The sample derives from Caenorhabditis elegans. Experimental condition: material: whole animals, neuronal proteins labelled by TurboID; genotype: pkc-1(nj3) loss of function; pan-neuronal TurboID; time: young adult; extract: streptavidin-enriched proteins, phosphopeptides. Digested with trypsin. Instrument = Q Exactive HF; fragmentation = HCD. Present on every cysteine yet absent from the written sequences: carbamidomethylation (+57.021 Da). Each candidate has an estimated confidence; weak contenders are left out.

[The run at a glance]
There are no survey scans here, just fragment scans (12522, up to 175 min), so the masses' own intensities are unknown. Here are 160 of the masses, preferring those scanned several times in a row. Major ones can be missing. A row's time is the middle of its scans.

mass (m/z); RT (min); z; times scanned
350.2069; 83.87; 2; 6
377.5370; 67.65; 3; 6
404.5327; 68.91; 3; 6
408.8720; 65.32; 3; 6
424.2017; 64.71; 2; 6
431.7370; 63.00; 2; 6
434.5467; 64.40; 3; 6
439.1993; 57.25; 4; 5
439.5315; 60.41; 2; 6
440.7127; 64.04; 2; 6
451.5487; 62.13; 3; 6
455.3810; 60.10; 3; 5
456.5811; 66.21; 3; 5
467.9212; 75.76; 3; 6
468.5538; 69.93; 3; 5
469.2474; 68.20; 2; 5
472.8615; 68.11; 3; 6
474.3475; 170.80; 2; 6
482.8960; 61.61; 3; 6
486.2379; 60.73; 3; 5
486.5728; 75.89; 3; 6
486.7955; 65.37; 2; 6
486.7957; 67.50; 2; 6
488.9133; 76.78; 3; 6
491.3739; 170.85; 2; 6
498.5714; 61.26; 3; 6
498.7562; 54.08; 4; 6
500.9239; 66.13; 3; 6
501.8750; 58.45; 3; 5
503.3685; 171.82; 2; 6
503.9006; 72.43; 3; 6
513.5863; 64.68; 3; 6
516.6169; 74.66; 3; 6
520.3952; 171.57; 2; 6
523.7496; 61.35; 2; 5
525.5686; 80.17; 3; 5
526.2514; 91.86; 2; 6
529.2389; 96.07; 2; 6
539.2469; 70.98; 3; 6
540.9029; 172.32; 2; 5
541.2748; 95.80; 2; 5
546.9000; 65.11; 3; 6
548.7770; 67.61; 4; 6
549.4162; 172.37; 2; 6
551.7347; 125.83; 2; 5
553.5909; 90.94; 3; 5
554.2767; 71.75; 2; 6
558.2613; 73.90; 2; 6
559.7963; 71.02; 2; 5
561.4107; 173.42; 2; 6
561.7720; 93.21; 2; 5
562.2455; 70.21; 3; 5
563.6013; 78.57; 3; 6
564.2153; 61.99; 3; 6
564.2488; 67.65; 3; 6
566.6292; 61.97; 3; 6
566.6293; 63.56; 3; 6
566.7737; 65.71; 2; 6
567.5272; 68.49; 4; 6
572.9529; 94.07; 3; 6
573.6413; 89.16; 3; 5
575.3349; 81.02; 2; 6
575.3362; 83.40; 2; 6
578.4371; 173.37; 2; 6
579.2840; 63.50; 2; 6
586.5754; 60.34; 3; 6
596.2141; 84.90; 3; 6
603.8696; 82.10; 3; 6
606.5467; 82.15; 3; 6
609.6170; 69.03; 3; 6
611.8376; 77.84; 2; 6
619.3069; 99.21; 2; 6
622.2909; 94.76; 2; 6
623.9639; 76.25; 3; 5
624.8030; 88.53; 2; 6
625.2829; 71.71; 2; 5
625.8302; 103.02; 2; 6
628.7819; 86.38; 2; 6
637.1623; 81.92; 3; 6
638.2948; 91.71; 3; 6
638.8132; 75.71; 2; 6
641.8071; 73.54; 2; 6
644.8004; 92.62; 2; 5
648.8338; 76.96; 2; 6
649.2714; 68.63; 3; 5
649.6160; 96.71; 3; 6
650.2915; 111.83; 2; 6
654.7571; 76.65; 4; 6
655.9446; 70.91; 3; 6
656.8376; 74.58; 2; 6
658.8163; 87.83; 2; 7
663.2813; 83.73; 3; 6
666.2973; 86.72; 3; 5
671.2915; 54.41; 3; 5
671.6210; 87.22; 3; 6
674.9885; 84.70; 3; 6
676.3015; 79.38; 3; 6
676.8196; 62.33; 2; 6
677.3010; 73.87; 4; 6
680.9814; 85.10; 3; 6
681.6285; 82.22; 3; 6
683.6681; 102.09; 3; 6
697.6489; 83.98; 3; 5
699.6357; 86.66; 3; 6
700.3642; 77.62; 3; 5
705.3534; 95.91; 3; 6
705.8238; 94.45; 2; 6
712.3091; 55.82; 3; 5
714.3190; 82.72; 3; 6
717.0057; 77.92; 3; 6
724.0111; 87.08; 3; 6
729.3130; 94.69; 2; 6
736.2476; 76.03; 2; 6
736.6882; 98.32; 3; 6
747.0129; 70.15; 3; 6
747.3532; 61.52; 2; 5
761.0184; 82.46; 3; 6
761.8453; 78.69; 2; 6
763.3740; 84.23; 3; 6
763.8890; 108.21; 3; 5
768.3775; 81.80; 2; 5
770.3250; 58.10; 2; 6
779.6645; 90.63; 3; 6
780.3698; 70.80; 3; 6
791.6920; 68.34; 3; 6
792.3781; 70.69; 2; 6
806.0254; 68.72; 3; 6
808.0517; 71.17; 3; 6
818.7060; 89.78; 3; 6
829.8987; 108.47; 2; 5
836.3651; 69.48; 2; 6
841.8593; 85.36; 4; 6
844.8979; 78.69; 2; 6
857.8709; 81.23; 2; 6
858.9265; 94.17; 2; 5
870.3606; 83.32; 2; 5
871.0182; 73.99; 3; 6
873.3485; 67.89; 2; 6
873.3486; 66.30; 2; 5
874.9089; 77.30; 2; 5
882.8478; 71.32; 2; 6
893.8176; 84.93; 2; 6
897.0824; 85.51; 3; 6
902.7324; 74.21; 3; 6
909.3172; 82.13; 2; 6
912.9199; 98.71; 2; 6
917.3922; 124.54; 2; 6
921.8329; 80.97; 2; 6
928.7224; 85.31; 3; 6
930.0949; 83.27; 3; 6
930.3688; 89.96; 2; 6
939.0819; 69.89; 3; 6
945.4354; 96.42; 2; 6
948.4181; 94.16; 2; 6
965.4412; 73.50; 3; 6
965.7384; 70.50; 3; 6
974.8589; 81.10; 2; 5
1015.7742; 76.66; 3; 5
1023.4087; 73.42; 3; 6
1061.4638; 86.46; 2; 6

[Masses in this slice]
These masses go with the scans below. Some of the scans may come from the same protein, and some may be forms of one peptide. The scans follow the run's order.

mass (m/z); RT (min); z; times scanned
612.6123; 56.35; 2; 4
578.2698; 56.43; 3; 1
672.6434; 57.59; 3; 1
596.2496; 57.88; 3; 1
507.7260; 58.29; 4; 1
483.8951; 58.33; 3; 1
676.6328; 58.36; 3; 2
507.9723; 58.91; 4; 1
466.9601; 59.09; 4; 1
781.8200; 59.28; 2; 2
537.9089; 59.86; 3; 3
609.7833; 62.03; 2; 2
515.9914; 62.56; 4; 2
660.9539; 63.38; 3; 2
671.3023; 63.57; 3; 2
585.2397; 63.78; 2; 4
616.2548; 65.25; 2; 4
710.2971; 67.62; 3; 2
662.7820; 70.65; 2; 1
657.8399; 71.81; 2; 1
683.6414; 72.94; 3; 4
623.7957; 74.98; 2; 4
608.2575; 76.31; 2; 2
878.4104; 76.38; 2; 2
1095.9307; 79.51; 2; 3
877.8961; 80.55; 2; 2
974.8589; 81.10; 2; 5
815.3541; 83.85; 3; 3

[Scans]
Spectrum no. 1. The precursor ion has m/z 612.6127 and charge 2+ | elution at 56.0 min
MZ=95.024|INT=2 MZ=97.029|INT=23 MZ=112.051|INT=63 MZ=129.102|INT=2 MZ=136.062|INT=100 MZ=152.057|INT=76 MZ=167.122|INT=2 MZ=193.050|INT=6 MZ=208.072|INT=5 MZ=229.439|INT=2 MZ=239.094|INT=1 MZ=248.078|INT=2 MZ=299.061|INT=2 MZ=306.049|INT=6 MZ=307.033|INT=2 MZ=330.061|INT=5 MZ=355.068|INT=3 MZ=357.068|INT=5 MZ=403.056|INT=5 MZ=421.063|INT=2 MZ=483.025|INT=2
Match: unidentified

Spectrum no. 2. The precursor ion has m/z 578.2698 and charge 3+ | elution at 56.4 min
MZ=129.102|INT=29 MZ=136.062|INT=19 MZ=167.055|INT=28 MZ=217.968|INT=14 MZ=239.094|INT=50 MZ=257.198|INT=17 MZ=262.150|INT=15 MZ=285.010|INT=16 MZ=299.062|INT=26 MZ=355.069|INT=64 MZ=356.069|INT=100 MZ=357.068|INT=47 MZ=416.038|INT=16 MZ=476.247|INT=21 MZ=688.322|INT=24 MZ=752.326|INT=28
Match: KKTVGS(ph)ATQEM(ox)DVSR (40%); else KKT(ph)VGSATQEM(ox)DVSR (30%); else KKTVGSAT(ph)QEM(ox)DVSR (20%)
These differ only in where the modification sits.
Annotation (best match): 129.102 = b2 2+, 257.198 = b2, 262.150 = y2, 476.247 = y4, 688.322 = y6-CH4SO, 752.326 = y6

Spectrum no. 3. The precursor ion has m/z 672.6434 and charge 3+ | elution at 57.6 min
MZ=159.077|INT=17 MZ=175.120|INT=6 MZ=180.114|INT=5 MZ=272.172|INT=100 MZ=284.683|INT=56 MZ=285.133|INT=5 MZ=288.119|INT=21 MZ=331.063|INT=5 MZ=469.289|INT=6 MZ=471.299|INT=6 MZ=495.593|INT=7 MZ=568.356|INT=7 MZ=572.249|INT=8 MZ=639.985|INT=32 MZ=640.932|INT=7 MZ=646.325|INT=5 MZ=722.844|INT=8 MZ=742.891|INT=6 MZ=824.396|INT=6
Match: SAEFHSSSNSSSLKKS(ph)PR (85%)
Annotation: 159.077 = b2, 175.120 = y1, 272.172 = y2, 285.133 = internal-FH, 288.119 = b3, 469.289 = y4-H3PO4, 572.249 = b5, 639.985 = precursor-H3PO4 3+, 722.844 = y13 2+

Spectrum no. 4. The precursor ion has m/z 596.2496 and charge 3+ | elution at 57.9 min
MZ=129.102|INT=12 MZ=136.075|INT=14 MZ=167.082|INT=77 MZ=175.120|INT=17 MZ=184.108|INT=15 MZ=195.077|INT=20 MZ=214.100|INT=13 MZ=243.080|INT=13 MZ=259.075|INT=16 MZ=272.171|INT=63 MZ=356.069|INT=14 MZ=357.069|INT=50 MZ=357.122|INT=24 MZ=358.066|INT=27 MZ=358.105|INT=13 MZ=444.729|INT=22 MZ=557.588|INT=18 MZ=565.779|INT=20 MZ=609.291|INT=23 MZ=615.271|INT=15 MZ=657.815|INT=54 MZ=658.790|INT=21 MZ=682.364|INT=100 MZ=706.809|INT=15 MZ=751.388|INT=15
Match: QMDPSGGQHS(ph)PNAQPR (99%)
Annotation: 175.120 = y1, 243.080 = b2-NH3, 272.171 = y2, 357.122 = b3-H2O, 358.105 = b3-NH3, 444.729 = y8-H3PO4 2+, 565.779 = y11-H3PO4 2+, 609.291 = y12-H3PO4 2+, 657.815 = y13-H3PO4 2+, 682.364 = y6, 706.809 = y13 2+, 751.388 = y7-H3PO4

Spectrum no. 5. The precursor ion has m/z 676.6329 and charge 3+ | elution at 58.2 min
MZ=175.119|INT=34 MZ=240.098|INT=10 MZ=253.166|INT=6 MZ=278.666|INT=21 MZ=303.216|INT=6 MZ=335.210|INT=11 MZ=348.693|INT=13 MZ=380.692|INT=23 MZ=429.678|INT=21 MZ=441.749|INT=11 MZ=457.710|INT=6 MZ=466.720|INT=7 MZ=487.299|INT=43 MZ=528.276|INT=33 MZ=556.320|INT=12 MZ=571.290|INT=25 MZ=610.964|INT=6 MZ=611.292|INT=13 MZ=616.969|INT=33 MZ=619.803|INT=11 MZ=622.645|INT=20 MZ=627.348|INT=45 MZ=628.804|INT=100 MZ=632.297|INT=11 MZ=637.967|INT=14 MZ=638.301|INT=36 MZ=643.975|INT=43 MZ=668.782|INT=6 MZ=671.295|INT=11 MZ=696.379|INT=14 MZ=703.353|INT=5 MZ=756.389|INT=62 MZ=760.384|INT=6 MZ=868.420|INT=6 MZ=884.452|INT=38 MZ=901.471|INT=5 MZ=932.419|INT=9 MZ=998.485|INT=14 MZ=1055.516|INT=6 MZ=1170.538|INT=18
Match: LREEVEQNGDGM(ox)S(ph)PSKR (99%)
Annotation: 175.119 = y1, 253.166 = b2-NH3, 278.666 = y5-H3PO4 2+, 303.216 = y2, 380.692 = y7-H3PO4 2+, 429.678 = y7 2+, 466.720 = y9-H3PO4 2+, 487.299 = y4, 528.276 = b4, 556.320 = y5-H3PO4, 627.348 = b5, 643.975 = precursor-H3PO4 3+, 703.353 = y6-H3PO4, 756.389 = b6, 760.384 = y7-H3PO4, 884.452 = b7, 932.419 = y9-H3PO4, 998.485 = b8, 1055.516 = b9, 1170.538 = b10

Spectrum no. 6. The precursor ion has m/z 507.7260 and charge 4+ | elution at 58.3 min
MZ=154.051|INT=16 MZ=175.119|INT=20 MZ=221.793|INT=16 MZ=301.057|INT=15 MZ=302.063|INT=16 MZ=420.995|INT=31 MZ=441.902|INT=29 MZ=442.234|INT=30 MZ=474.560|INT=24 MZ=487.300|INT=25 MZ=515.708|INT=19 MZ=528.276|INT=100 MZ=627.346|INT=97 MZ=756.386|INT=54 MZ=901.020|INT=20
Same neutral mass as scan 5, at another charge and at about the same time. Shared peaks include scan 5's b4, b5, b6, y1 and y4.
Match: LREEVEQNGDGM(ox)S(ph)PSKR (90%)
Annotation: 175.119 = y1, 487.300 = y4, 515.708 = y9 2+, 528.276 = b4, 627.346 = b5, 756.386 = b6

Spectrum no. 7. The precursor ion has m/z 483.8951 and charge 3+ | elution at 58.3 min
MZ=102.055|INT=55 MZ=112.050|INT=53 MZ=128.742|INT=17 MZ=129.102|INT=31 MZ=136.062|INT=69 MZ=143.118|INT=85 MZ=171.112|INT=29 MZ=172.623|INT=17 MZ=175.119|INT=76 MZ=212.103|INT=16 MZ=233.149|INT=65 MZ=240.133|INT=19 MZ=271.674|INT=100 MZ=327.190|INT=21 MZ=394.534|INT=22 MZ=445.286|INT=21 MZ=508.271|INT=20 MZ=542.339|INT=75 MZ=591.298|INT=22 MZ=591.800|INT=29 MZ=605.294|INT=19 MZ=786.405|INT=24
Match: AVS(ph)PTQDEPAAKR (95%)
Annotation: 102.055 = Imm-E, 143.118 = a2, 171.112 = b2, 175.119 = y1, 240.133 = b3-H3PO4, 271.674 = y5 2+, 327.190 = y6-H2O 2+, 445.286 = y4, 542.339 = y5, 591.298 = y11-H3PO4 2+, 591.800 = y11-H3PO4 2+ 13C, 786.405 = y7

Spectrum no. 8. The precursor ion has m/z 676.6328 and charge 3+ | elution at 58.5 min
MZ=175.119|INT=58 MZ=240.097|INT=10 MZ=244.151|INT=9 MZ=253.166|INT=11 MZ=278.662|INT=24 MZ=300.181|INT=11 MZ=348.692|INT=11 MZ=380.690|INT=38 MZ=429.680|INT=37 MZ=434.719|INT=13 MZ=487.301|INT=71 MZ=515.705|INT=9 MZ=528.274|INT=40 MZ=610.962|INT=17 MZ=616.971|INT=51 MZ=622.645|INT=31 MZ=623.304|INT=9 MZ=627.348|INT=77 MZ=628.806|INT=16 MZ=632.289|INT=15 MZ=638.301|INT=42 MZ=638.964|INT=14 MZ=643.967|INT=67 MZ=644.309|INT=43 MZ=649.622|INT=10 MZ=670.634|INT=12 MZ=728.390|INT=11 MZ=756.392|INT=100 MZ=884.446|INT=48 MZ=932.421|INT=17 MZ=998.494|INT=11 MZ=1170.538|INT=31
Same precursor as scan 5 and at about the same time. Recurring here: that scan's b5, b6, b7, b8, b10, y1, y4 and y7 2+.
Match: LREEVEQNGDGM(ox)S(ph)PSKR (99%)
Annotation: 175.119 = y1, 244.151 = y4 2+, 253.166 = b2-NH3, 278.662 = y5-H3PO4 2+, 380.690 = y7-H3PO4 2+, 429.680 = y7 2+, 487.301 = y4, 515.705 = y9 2+, 528.274 = b4, 627.348 = b5, 643.967 = precursor-H3PO4 3+, 670.634 = precursor-H2O 3+, 728.390 = a6, 756.392 = b6, 884.446 = b7, 932.421 = y9-H3PO4, 998.494 = b8, 1170.538 = b10

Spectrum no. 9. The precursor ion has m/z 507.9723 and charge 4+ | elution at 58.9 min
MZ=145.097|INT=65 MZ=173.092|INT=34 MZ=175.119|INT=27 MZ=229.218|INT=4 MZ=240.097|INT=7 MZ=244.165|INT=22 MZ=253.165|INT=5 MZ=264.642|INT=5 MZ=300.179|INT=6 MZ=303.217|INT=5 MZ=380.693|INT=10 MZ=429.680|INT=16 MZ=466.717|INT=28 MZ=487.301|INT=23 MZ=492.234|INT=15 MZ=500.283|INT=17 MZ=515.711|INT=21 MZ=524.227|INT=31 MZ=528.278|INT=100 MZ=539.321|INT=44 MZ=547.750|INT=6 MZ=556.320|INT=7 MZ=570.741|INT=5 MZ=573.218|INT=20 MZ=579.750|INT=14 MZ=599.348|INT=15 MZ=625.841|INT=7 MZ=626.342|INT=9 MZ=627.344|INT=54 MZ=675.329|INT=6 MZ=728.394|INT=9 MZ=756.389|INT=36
Relative to scan 5, the neutral mass is about 0.98 Da heavier. Shared peaks include that scan's b4, b5, b6, y1, y2, y4 and y7 2+.
Match: LREEVEQN(deam)GDGM(ox)S(ph)PSKR (85%)
Annotation: 175.119 = y1, 253.165 = b2-NH3, 264.642 = b4 2+, 303.217 = y2, 380.693 = y7-H3PO4 2+, 429.680 = y7 2+, 466.717 = y9-H3PO4 2+, 487.301 = y4, 500.283 = a4, 515.711 = y9 2+, 524.227 = y10-H3PO4 2+, 528.278 = b4, 556.320 = y5-H3PO4, 573.218 = y10 2+, 599.348 = a5, 627.344 = b5, 728.394 = a6, 756.389 = b6

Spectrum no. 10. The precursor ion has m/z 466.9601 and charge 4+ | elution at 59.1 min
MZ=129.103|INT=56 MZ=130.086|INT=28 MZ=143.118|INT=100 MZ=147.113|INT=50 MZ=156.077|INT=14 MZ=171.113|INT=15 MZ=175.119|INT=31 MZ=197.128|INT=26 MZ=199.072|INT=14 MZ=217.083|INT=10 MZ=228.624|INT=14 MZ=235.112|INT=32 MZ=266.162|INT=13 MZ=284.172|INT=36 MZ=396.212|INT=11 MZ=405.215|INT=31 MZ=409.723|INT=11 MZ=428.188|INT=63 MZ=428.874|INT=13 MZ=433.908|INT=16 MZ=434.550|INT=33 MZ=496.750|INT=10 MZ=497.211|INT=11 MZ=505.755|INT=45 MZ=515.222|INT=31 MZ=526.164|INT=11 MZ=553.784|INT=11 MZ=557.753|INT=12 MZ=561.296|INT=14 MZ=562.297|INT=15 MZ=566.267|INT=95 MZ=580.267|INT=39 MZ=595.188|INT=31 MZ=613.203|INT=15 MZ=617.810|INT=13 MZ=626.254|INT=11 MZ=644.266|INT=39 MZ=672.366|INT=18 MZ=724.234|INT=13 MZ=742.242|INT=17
Match: SRS(ph)DSEINSHTSSIHK (80%); else S(ph)RSDSEINSHTSSIHK (15%)
These differ only in where the modification sits.
Annotation (best match): 129.103 = y1-H2O, 130.086 = y1-NH3, 147.113 = y1, 199.072 = internal-SE-H2O, 217.083 = internal-SE, 266.162 = y2-H2O, 284.172 = y2, 396.212 = y7-H2O 2+, 405.215 = y7 2+, 428.188 = b4-H3PO4, 496.750 = y9-H2O 2+, 505.755 = y9 2+, 515.222 = b5-H3PO4, 526.164 = b4, 553.784 = y10-NH3 2+, 562.297 = y10 2+, 595.188 = b5-H2O, 613.203 = b5, 617.810 = y11-H2O 2+, 644.266 = b6-H3PO4, 672.366 = y6, 724.234 = b6-H2O, 742.242 = b6

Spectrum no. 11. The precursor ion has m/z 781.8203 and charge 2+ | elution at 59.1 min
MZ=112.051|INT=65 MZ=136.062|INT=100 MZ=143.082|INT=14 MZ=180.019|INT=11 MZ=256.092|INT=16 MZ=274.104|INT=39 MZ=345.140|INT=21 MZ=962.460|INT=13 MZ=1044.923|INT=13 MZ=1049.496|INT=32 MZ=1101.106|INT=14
Match: ASDAASS(ph)STSINSER (25%); else ASDAASSS(ph)TSINSER (20%); else ASDAASSSTSINS(ph)ER (15%); else ASDAASSSTS(ph)INSER (15%)
These differ only in where the modification sits.
Annotation (best match): 256.092 = b3-H2O, 274.104 = b3, 345.140 = b4, 962.460 = y9-H3PO4, 1049.496 = y10-H3PO4

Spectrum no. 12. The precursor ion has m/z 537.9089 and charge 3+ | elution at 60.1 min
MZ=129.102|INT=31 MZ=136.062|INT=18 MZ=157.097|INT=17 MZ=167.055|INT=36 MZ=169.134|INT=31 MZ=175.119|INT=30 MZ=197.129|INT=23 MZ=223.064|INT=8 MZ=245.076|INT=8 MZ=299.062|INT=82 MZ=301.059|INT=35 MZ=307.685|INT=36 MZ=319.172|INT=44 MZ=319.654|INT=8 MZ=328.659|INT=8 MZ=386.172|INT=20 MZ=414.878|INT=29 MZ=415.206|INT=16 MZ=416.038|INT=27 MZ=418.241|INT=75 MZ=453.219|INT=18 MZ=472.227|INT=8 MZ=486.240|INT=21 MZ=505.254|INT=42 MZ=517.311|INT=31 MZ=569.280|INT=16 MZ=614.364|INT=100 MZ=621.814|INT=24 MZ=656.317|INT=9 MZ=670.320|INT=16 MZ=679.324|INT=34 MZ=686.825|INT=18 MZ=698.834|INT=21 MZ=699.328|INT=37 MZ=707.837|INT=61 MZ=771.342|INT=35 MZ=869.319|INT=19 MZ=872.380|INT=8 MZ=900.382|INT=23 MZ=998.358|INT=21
Match: SRQNT(ph)SDEPVVGSR (70%); else SRQNTS(ph)DEPVVGSR (25%); else S(ph)RQNTSDEPVVGSR (5%)
These differ only in where the modification sits.
Annotation (best match): 129.102 = internal-VG-CO, 157.097 = internal-VG, 169.134 = internal-PV-CO, 175.119 = y1, 197.129 = internal-PV, 245.076 = internal-DE, 307.685 = y6 2+, 319.172 = y3, 328.659 = b6-H3PO4 2+, 386.172 = b7-H3PO4 2+, 418.241 = y4, 486.240 = b4, 505.254 = precursor-H3PO4 3+, 517.311 = y5, 569.280 = b5-H3PO4, 614.364 = y6, 656.317 = b6-H3PO4, 670.320 = b13-H3PO4 2+, 771.342 = b7-H3PO4, 869.319 = b7, 900.382 = b8-H3PO4, 998.358 = b8

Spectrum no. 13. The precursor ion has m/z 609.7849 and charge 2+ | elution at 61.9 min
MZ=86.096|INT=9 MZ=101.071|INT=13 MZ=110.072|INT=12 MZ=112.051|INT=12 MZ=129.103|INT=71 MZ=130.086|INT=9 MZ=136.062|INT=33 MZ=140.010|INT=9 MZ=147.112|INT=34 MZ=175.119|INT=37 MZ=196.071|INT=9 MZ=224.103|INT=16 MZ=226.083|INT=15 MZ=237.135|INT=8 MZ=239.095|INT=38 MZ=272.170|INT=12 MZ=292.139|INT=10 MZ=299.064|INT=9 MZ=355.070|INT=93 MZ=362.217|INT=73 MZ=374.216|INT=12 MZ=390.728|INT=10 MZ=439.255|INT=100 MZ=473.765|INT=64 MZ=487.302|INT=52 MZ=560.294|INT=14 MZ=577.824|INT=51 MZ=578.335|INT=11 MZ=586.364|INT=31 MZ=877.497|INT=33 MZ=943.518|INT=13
Match: SSS(ph)PGHVIAQR (90%); else S(ph)SSPGHVIAQR (5%)
These differ only in where the modification sits.
Annotation (best match): 86.096 = Imm-L/I, 101.071 = Imm-Q, 110.072 = Imm-H, 175.119 = y1, 237.135 = internal-HV, 292.139 = internal-PGH, 362.217 = y6 2+, 374.216 = y3, 390.728 = y7 2+, 439.255 = y8 2+, 473.765 = y9-H3PO4 2+, 487.302 = y4, 586.364 = y5, 877.497 = y8

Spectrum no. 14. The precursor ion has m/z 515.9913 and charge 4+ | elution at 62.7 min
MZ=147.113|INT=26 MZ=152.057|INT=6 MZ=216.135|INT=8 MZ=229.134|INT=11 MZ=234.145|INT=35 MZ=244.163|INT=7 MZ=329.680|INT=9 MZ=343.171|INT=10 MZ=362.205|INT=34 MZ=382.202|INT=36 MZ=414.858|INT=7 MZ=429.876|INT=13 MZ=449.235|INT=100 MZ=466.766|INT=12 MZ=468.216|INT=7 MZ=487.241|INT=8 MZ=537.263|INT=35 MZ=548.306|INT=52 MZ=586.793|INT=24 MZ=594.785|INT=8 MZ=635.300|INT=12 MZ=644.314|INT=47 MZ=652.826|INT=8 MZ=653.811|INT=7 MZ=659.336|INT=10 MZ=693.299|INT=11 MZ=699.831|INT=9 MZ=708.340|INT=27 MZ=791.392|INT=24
Match: not identified

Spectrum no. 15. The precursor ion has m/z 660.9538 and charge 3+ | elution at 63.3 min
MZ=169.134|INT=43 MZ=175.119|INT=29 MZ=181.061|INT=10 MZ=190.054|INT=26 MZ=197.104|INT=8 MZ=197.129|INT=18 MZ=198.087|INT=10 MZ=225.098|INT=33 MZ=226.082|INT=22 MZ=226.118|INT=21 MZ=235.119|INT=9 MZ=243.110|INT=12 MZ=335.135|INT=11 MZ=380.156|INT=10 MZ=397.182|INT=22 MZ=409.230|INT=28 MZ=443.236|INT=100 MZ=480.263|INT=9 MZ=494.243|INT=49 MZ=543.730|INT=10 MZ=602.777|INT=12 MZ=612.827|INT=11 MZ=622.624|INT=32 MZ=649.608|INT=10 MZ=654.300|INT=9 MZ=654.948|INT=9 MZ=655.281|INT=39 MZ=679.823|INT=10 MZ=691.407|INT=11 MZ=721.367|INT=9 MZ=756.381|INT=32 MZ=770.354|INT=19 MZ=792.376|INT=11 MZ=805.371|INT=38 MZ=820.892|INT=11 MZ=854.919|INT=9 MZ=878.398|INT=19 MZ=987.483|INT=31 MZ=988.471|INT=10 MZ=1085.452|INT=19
Match: QNGPQFSHPSGPHS(ph)PGNR (85%)
Annotation: 175.119 = y1, 225.098 = b2-H2O, 226.082 = b2-NH3, 226.118 = internal-PQ, 235.119 = internal-HP, 243.110 = b2, 380.156 = b4-NH3, 397.182 = b4, 443.236 = y4, 494.243 = y10-H3PO4 2+, 654.300 = b6-H2O, 654.948 = precursor-H2O 3+, 655.281 = y12 2+, 679.823 = y13-H3PO4 2+, 792.376 = y15-H3PO4 2+, 820.892 = y16-H3PO4 2+, 878.398 = b8-H2O, 987.483 = y10-H3PO4, 1085.452 = y10

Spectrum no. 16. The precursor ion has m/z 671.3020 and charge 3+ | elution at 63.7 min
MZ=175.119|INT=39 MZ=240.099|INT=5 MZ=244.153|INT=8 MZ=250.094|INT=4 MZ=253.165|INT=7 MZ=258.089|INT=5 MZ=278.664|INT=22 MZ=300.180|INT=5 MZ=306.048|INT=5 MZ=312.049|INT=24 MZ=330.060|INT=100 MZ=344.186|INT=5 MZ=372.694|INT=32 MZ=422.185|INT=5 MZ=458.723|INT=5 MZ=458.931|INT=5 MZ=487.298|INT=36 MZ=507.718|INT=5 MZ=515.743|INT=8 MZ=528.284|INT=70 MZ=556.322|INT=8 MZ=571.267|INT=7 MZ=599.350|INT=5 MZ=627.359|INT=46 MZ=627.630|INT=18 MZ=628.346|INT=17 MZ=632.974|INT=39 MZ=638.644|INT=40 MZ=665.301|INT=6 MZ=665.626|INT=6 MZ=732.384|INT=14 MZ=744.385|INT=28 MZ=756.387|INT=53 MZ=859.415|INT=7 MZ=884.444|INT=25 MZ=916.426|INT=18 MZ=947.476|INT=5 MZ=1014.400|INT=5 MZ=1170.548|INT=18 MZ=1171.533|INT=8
Against scan 6, this peptide measures about 15.99 Da lighter. The peaks in common include scan 6's b4, b6, y1 and y4.
Match: LREEVEQNGDGMS(ph)PSKR (99%)
Annotation: 175.119 = y1, 244.153 = y4 2+, 253.165 = b2-NH3, 278.664 = y5-H3PO4 2+, 344.186 = y6-H3PO4 2+, 372.694 = y7-H3PO4 2+, 458.723 = y9-H3PO4 2+, 487.298 = y4, 515.743 = y10-H3PO4 2+, 528.284 = b4, 556.322 = y5-H3PO4, 638.644 = precursor-H3PO4 3+, 665.301 = precursor-H2O 3+, 665.626 = precursor-NH3 3+, 744.385 = y7-H3PO4, 756.387 = b6, 859.415 = y8-H3PO4, 884.444 = b7, 916.426 = y9-H3PO4, 1014.400 = y9, 1170.548 = b10

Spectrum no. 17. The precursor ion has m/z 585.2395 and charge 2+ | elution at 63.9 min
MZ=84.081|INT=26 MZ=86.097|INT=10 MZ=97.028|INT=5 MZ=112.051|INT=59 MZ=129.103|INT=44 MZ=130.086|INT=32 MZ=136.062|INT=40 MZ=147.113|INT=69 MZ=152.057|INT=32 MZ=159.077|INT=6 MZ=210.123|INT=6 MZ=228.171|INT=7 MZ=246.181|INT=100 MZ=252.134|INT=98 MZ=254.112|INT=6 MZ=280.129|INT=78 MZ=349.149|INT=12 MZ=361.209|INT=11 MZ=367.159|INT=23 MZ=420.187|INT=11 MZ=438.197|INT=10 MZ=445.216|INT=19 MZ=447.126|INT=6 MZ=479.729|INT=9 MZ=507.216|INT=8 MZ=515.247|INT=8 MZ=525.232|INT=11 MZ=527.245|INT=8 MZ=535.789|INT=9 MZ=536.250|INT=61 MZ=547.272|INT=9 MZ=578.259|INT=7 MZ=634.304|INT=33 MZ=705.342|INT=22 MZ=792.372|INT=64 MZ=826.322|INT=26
Match: (ac)-AS(ph)PSASADDVK (99%)
Annotation: 84.081 = Imm-K-NH3, 129.103 = y1-H2O, 130.086 = y1-NH3, 147.113 = y1, 159.077 = internal-SA, 228.171 = y2-H2O, 246.181 = y2, 280.129 = b3-H3PO4, 361.209 = y3, 367.159 = b4-H3PO4, 438.197 = b5-H3PO4, 445.216 = y9 2+, 447.126 = b4-H2O, 479.729 = y10-H3PO4 2+, 525.232 = b6-H3PO4, 536.250 = precursor-H3PO4 2+, 547.272 = y5, 634.304 = y6, 705.342 = y7, 792.372 = y8, 826.322 = b9-H3PO4

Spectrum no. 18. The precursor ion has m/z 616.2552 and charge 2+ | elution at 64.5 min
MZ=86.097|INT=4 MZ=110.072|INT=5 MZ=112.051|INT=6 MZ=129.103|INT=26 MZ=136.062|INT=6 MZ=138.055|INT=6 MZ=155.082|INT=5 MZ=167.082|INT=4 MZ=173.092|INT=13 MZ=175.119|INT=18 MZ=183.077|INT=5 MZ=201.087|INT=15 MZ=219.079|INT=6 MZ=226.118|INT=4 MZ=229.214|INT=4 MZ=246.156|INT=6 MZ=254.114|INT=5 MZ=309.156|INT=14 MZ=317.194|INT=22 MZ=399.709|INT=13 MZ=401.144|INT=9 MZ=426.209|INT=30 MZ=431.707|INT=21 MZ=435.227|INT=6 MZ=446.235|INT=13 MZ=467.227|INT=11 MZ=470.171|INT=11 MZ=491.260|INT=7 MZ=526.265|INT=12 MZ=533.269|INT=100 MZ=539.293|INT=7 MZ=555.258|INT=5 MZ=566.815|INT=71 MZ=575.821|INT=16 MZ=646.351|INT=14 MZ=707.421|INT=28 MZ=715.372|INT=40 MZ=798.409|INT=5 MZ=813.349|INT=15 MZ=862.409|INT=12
Match: EAAM(ox)S(ph)ISEAAR (99%)
Annotation: 86.097 = Imm-L/I, 173.092 = a2, 175.119 = y1, 183.077 = b2-H2O, 201.087 = b2, 219.079 = internal-AM(ox), 246.156 = y2, 254.114 = b3-H2O, 317.194 = y3, 401.144 = b4-H2O, 431.707 = y8-H3PO4 2+, 446.235 = y4, 467.227 = y9-H3PO4 2+, 533.269 = y5, 646.351 = y6, 715.372 = y7-H3PO4, 813.349 = y7, 862.409 = y8-H3PO4

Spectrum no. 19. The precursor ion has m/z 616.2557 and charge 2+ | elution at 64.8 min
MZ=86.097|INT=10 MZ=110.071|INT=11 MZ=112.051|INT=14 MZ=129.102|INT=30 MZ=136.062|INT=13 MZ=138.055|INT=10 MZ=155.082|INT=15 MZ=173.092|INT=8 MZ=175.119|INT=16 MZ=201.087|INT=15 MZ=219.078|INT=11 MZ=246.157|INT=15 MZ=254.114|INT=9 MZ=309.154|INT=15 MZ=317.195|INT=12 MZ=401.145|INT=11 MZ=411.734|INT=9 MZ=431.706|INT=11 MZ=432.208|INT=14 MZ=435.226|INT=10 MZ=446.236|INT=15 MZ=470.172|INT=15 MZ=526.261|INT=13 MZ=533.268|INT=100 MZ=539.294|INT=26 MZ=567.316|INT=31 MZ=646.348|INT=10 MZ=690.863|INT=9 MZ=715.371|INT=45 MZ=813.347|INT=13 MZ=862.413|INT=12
The same precursor as scan 18 and at about the same time. Shared peaks include that scan's b2, y1, y2, y3, y4, y5, y6 and y7.
Match: EAAM(ox)S(ph)ISEAAR (99%)
Annotation: 86.097 = Imm-L/I, 173.092 = a2, 175.119 = y1, 201.087 = b2, 219.078 = internal-AM(ox), 246.157 = y2, 254.114 = b3-H2O, 317.195 = y3, 401.145 = b4-H2O, 431.706 = y8-H3PO4 2+, 446.236 = y4, 533.268 = y5, 646.348 = y6, 715.371 = y7-H3PO4, 813.347 = y7, 862.413 = y8-H3PO4

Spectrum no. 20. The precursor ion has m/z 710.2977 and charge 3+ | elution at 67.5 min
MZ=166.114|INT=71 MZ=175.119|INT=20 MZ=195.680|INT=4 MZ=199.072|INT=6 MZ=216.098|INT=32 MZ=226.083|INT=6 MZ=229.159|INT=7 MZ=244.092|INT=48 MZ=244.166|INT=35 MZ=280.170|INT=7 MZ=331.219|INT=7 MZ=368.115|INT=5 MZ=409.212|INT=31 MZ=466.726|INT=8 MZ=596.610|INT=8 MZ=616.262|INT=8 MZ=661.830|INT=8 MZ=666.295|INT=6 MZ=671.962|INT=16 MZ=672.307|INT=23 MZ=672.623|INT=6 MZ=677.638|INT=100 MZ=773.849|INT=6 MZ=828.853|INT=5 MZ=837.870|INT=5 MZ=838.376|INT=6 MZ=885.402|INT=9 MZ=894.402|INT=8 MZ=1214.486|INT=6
Match: NEIETGRDS(ph)DDEELDRR (85%); else NEIET(ph)GRDSDDEELDRR (15%)
These differ only in where the modification sits.
Annotation (best match): 166.114 = y2 2+, 175.119 = y1, 216.098 = a2, 226.083 = b2-H2O, 244.092 = b2, 280.170 = y4 2+, 331.219 = y2, 409.212 = y6 2+, 466.726 = y7 2+, 616.262 = y10-H3PO4 2+, 677.638 = precursor-H3PO4 3+, 837.870 = y14-H3PO4 2+, 838.376 = y14-H3PO4 2+ 13C

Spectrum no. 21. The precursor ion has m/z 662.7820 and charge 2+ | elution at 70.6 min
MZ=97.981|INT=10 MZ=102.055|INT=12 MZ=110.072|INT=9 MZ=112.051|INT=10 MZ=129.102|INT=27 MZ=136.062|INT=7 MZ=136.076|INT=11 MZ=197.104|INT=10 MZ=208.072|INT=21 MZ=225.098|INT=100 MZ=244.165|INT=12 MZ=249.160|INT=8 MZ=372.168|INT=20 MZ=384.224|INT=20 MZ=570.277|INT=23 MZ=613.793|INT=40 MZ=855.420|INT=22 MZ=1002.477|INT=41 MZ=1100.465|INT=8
Match: SHFDNLEAS(ph)PK (98%)
Annotation: 102.055 = Imm-E, 110.072 = Imm-H, 129.102 = y1-H2O, 197.104 = a2, 225.098 = b2, 244.165 = y2, 372.168 = b3, 384.224 = y4-H3PO4, 570.277 = y10-H3PO4 2+, 613.793 = precursor-H3PO4 2+, 855.420 = y8-H3PO4, 1002.477 = y9-H3PO4, 1100.465 = y9

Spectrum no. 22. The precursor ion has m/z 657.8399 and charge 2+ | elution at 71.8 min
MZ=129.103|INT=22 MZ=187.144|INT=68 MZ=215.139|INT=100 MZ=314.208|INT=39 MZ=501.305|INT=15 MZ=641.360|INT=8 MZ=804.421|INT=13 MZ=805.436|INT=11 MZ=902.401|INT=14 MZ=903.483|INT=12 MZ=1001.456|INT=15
Match: TLVVYGT(ph)PEKK (99%)
Annotation: 129.103 = y1-H2O, 187.144 = a2, 215.139 = b2, 314.208 = b3, 501.305 = y4, 641.360 = y6-H3PO4, 804.421 = y7-H3PO4, 902.401 = y7, 903.483 = y8-H3PO4, 1001.456 = y8

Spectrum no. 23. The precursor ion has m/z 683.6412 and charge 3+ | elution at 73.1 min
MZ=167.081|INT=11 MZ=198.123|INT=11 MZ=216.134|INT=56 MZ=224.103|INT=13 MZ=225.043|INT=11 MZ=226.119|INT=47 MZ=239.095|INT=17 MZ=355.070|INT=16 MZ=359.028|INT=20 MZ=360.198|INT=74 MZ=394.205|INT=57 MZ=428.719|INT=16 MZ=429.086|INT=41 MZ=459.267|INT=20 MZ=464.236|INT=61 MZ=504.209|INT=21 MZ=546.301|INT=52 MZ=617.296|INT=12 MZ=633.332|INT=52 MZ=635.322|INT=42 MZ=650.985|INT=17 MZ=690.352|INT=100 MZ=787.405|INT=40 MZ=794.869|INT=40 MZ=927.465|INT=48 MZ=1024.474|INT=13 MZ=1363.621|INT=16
Match: FSKPQYDSAAS(ph)PGSSVAGGR (99%)
Annotation: 198.123 = internal-PQ-CO, 216.134 = internal-SK, 226.119 = internal-PQ, 360.198 = y4, 394.205 = y9 2+, 428.719 = y10-H3PO4 2+, 459.267 = y5, 464.236 = y11-H3PO4 2+, 504.209 = internal-PQYD, 546.301 = y6, 633.332 = y7, 650.985 = precursor-H3PO4 3+, 690.352 = y8, 787.405 = y9, 794.869 = y17-H3PO4 2+, 927.465 = y11-H3PO4, 1024.474 = b9, 1363.621 = y15-H3PO4

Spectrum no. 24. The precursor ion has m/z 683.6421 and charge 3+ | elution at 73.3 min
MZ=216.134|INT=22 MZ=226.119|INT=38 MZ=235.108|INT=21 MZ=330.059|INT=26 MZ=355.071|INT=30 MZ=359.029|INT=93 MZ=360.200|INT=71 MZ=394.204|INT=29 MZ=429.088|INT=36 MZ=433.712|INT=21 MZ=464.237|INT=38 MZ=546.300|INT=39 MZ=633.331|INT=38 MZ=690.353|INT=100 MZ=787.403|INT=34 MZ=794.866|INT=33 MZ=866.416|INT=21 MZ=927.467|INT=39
Same precursor as scan 23 and at about the same time. The peaks in common include that scan's y4, y6, y7, y8, y9 and y9 2+.
Match: FSKPQYDSAAS(ph)PGSSVAGGR (85%)
Annotation: 216.134 = internal-SK, 226.119 = internal-PQ, 235.108 = b2, 360.200 = y4, 394.204 = y9 2+, 433.712 = b7 2+, 464.237 = y11-H3PO4 2+, 546.300 = y6, 633.331 = y7, 690.353 = y8, 787.403 = y9, 794.866 = y17-H3PO4 2+, 866.416 = b7, 927.467 = y11-H3PO4

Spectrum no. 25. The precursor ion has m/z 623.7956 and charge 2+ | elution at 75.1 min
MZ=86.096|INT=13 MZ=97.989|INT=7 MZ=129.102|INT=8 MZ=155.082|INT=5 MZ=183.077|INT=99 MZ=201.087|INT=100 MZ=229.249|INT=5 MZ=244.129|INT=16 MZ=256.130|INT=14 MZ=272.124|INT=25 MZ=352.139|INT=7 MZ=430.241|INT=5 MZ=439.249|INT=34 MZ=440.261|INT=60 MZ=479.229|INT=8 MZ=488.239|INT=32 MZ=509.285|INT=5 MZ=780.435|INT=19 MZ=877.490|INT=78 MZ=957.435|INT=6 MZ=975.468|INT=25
Match: (ac)-SAAPGTIS(ph)PPAR (85%)
Annotation: 86.096 = Imm-L/I, 155.082 = internal-PG, 183.077 = b2-H2O, 201.087 = b2, 244.129 = a3, 256.130 = internal-PGT, 272.124 = b3, 439.249 = y9-H3PO4 2+, 440.261 = y4, 479.229 = y9-H2O 2+, 488.239 = y9 2+, 509.285 = y5-H3PO4, 780.435 = y8-H3PO4, 877.490 = y9-H3PO4, 975.468 = y9

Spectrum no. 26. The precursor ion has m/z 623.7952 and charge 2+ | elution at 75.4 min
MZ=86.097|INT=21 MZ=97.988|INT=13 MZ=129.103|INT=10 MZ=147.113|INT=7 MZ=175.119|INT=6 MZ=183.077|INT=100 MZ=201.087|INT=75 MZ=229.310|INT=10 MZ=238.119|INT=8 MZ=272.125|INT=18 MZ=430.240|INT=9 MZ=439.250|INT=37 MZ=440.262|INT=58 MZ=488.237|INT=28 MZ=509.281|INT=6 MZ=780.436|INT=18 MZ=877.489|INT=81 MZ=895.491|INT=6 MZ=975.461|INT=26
The same precursor as scan 25 and at about the same time. The peaks in common include scan 25's b2, b3, y4, y9 and y9 2+.
Match: (ac)-SAAPGTIS(ph)PPAR (95%)
Annotation: 86.097 = Imm-L/I, 175.119 = y1, 183.077 = b2-H2O, 201.087 = b2, 272.125 = b3, 439.250 = y9-H3PO4 2+, 440.262 = y4, 488.237 = y9 2+, 509.281 = y5-H3PO4, 780.436 = y8-H3PO4, 877.489 = y9-H3PO4, 975.461 = y9

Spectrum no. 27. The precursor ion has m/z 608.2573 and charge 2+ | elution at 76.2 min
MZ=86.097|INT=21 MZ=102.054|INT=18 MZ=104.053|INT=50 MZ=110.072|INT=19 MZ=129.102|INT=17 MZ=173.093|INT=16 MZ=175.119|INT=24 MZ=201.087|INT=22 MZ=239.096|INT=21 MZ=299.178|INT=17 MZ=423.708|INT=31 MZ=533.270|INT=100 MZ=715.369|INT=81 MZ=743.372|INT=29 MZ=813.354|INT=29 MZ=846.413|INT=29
Compared with scan 18, this peptide measures about 16.00 Da lighter. The peaks in common include that scan's b2, y1, y5 and y7.
Match: EAAMS(ph)ISEAAR (98%)
Annotation: 86.097 = Imm-L/I, 102.054 = a1, 104.053 = Imm-M, 173.093 = a2, 175.119 = y1, 201.087 = b2, 423.708 = y8-H3PO4 2+, 533.270 = y5, 715.369 = y7-H3PO4, 813.354 = y7, 846.413 = y8-H3PO4

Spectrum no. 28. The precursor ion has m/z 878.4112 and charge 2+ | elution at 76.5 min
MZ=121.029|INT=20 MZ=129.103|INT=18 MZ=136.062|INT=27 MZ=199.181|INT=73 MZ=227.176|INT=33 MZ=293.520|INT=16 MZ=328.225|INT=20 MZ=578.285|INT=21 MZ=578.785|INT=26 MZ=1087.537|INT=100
Match: ILTSSS(ph)PLGNQSDTQK (65%); else ILTS(ph)SSPLGNQSDTQK (10%); else ILTSS(ph)SPLGNQSDTQK (10%)
These differ only in where the modification sits.
Annotation (best match): 129.103 = y1-H2O, 199.181 = a2, 227.176 = b2, 328.225 = b3, 578.285 = y5, 578.785 = y11-H3PO4 2+, 1087.537 = y10

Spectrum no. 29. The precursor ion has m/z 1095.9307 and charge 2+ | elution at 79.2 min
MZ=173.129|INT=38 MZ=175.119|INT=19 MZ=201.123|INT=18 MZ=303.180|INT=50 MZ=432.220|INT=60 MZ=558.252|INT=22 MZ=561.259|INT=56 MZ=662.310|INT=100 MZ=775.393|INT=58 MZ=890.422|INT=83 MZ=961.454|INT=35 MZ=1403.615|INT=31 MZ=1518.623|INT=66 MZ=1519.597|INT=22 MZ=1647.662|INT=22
Match: SLSSAEDS(ph)EDEADLTEEQR (99%)
Annotation: 173.129 = a2, 175.119 = y1, 201.123 = b2, 303.180 = y2, 432.220 = y3, 561.259 = y4, 662.310 = y5, 775.393 = y6, 890.422 = y7, 961.454 = y8, 1518.623 = y13-H3PO4, 1647.662 = y14-H3PO4

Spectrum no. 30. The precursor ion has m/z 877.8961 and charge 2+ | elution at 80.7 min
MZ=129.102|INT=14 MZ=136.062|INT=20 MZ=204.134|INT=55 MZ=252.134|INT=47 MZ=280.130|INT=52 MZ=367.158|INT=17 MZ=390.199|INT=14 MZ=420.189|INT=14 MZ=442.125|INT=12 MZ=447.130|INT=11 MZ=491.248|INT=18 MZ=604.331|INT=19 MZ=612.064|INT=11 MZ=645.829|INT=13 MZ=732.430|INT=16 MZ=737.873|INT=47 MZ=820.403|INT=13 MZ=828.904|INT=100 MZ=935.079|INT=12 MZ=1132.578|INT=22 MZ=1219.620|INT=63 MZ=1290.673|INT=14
Compared with scan 17, the neutral mass is about 585.31 Da heavier. Shifted by that mass, divided by the ion's charge: scan 17's y1 to 732.430 (y7 here), y5 to 1132.578 (y11 here), y6 to 1219.620 (y12 here), y7 to 1290.673 (y13 here), y9 2+ to 737.873 (y15 2+ here).
Match: (ac)-AS(ph)PSASADDVKLTADGK (99%)
Annotation: 129.102 = y1-H2O, 204.134 = y2, 280.130 = b3-H3PO4, 367.158 = b4-H3PO4, 390.199 = y4, 447.130 = b4-H2O, 491.248 = y5, 604.331 = y6, 645.829 = y13 2+, 732.430 = y7, 737.873 = y15 2+, 828.904 = precursor-H3PO4 2+, 1132.578 = y11, 1219.620 = y12, 1290.673 = y13

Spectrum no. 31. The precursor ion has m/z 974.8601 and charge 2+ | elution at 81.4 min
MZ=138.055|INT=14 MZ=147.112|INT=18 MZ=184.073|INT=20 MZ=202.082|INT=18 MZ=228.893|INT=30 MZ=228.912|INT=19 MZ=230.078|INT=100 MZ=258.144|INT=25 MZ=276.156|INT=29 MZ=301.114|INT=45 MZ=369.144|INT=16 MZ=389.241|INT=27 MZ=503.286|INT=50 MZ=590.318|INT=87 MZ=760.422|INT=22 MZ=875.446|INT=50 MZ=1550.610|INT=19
Match: NDADS(ph)DDNM(ox)DGLSNLEK (99%)
Annotation: 147.112 = y1, 202.082 = a2, 230.078 = b2, 258.144 = y2-H2O, 276.156 = y2, 301.114 = b3, 389.241 = y3, 503.286 = y4, 590.318 = y5, 760.422 = y7, 875.446 = y8, 1550.610 = y14-H3PO4

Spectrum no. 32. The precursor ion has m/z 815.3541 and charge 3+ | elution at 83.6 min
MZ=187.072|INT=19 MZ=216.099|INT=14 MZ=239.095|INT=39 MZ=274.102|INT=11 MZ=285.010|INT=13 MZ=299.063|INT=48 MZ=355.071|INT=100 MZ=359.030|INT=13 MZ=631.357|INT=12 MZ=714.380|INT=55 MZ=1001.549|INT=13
Match: SAGESS(ph)SDSEPDTIEQLKAEQR (15%); else SAGESSS(ph)DSEPDTIEQLKAEQR (15%); else SAGESSSDS(ph)EPDTIEQLKAEQR (15%); else SAGES(ph)SSDSEPDTIEQLKAEQR (10%)
These differ only in where the modification sits.
Annotation (best match): 216.099 = b3, 274.102 = internal-GES, 631.357 = y5, 714.380 = y12 2+, 1001.549 = y8

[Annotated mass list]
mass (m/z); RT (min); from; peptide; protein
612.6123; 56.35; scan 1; no label; -
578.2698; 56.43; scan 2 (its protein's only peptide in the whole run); KKTVGS(ph)ATQEM(ox)DVSR (site uncertain); vps-13a (rests on one peptide)
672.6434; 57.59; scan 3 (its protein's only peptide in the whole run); SAEFHSSSNSSSLKKS(ph)PR; pad-1 (rests on one peptide)
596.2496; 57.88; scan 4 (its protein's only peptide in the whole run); QMDPSGGQHS(ph)PNAQPR; daf-15 (rests on one peptide)
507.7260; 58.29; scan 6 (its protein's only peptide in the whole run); LREEVEQNGDGM(ox)S(ph)PSKR; WD_REPEATS_REGION domain-containing protein (Q9XUU8) (rests on one peptide)
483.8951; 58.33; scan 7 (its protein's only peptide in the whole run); AVS(ph)PTQDEPAAKR; RING-type domain-containing protein (P91482) (rests on one peptide)
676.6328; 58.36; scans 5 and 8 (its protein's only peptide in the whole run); LREEVEQNGDGM(ox)S(ph)PSKR; WD_REPEATS_REGION domain-containing protein (Q9XUU8) (rests on one peptide)
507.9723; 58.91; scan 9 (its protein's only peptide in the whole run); LREEVEQN(deam)GDGM(ox)S(ph)PSKR; WD_REPEATS_REGION domain-containing protein (Q9XUU8) (rests on one peptide)
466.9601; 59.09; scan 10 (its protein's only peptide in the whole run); SRS(ph)DSEINSHTSSIHK (site uncertain); ikb-1 (rests on one peptide)
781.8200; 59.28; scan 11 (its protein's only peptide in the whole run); ASDAASS(ph)STSINSER (only a guess); cls-2, if the peptide is right (rests on one peptide)
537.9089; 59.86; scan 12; SRQNT(ph)SDEPVVGSR (site uncertain); tbc-2
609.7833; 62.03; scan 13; SSS(ph)PGHVIAQR (site uncertain); Kinesin motor domain-containing protein (X5M5W2)
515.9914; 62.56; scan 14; no label; -
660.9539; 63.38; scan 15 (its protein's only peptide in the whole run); QNGPQFSHPSGPHS(ph)PGNR; patr-1 (rests on one peptide)
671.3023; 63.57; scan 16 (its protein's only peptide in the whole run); LREEVEQNGDGMS(ph)PSKR; WD_REPEATS_REGION domain-containing protein (Q9XUU8) (rests on one peptide)
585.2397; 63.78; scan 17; (ac)-AS(ph)PSASADDVK; szy-2
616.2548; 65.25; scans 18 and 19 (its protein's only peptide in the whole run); EAAM(ox)S(ph)ISEAAR; vha-6 (rests on one peptide)
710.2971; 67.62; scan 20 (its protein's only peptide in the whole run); NEIETGRDS(ph)DDEELDRR (site uncertain); hmp-1 (rests on one peptide)
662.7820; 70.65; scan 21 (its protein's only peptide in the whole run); SHFDNLEAS(ph)PK; rme-6 (rests on one peptide)
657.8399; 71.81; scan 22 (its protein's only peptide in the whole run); TLVVYGT(ph)PEKK; lec-3 (rests on one peptide)
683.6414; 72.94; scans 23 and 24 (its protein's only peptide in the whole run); FSKPQYDSAAS(ph)PGSSVAGGR; toe-1 (rests on one peptide)
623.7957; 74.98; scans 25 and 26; (ac)-SAAPGTIS(ph)PPAR; tbc-2
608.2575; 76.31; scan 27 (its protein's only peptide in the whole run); EAAMS(ph)ISEAAR; vha-6 (rests on one peptide)
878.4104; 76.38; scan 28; ILTSSS(ph)PLGNQSDTQK (site uncertain); Kinesin motor domain-containing protein (X5M5W2)
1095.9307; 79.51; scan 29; SLSSAEDS(ph)EDEADLTEEQR; szy-2
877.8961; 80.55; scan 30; (ac)-AS(ph)PSASADDVKLTADGK; szy-2
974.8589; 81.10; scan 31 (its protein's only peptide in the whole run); NDADS(ph)DDNM(ox)DGLSNLEK; ecps-1 (rests on one peptide)
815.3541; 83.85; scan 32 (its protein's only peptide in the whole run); SAGESS(ph)SDSEPDTIEQLKAEQR (only a guess); mep-1, if the peptide is right (rests on one peptide)

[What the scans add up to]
- Scans 12, 25 and 26: 2 peptides of PH domain-containing protein (tbc-2, Q23419). These scans cover residues 2-13 and 258-271 of its 908 residues.
- Scans 13 and 28: 2 peptides of Kinesin motor domain-containing protein (CELE_T28C6.7, X5M5W2). These scans cover residues 111-121 and 1026-1041 of its 2318 residues.
- Scans 17, 29 and 30: 3 peptides of Protein phosphatase inhibitor 2 (szy-2, Q9N537). These scans cover residues 2-18 and 129-147 of its 193 residues.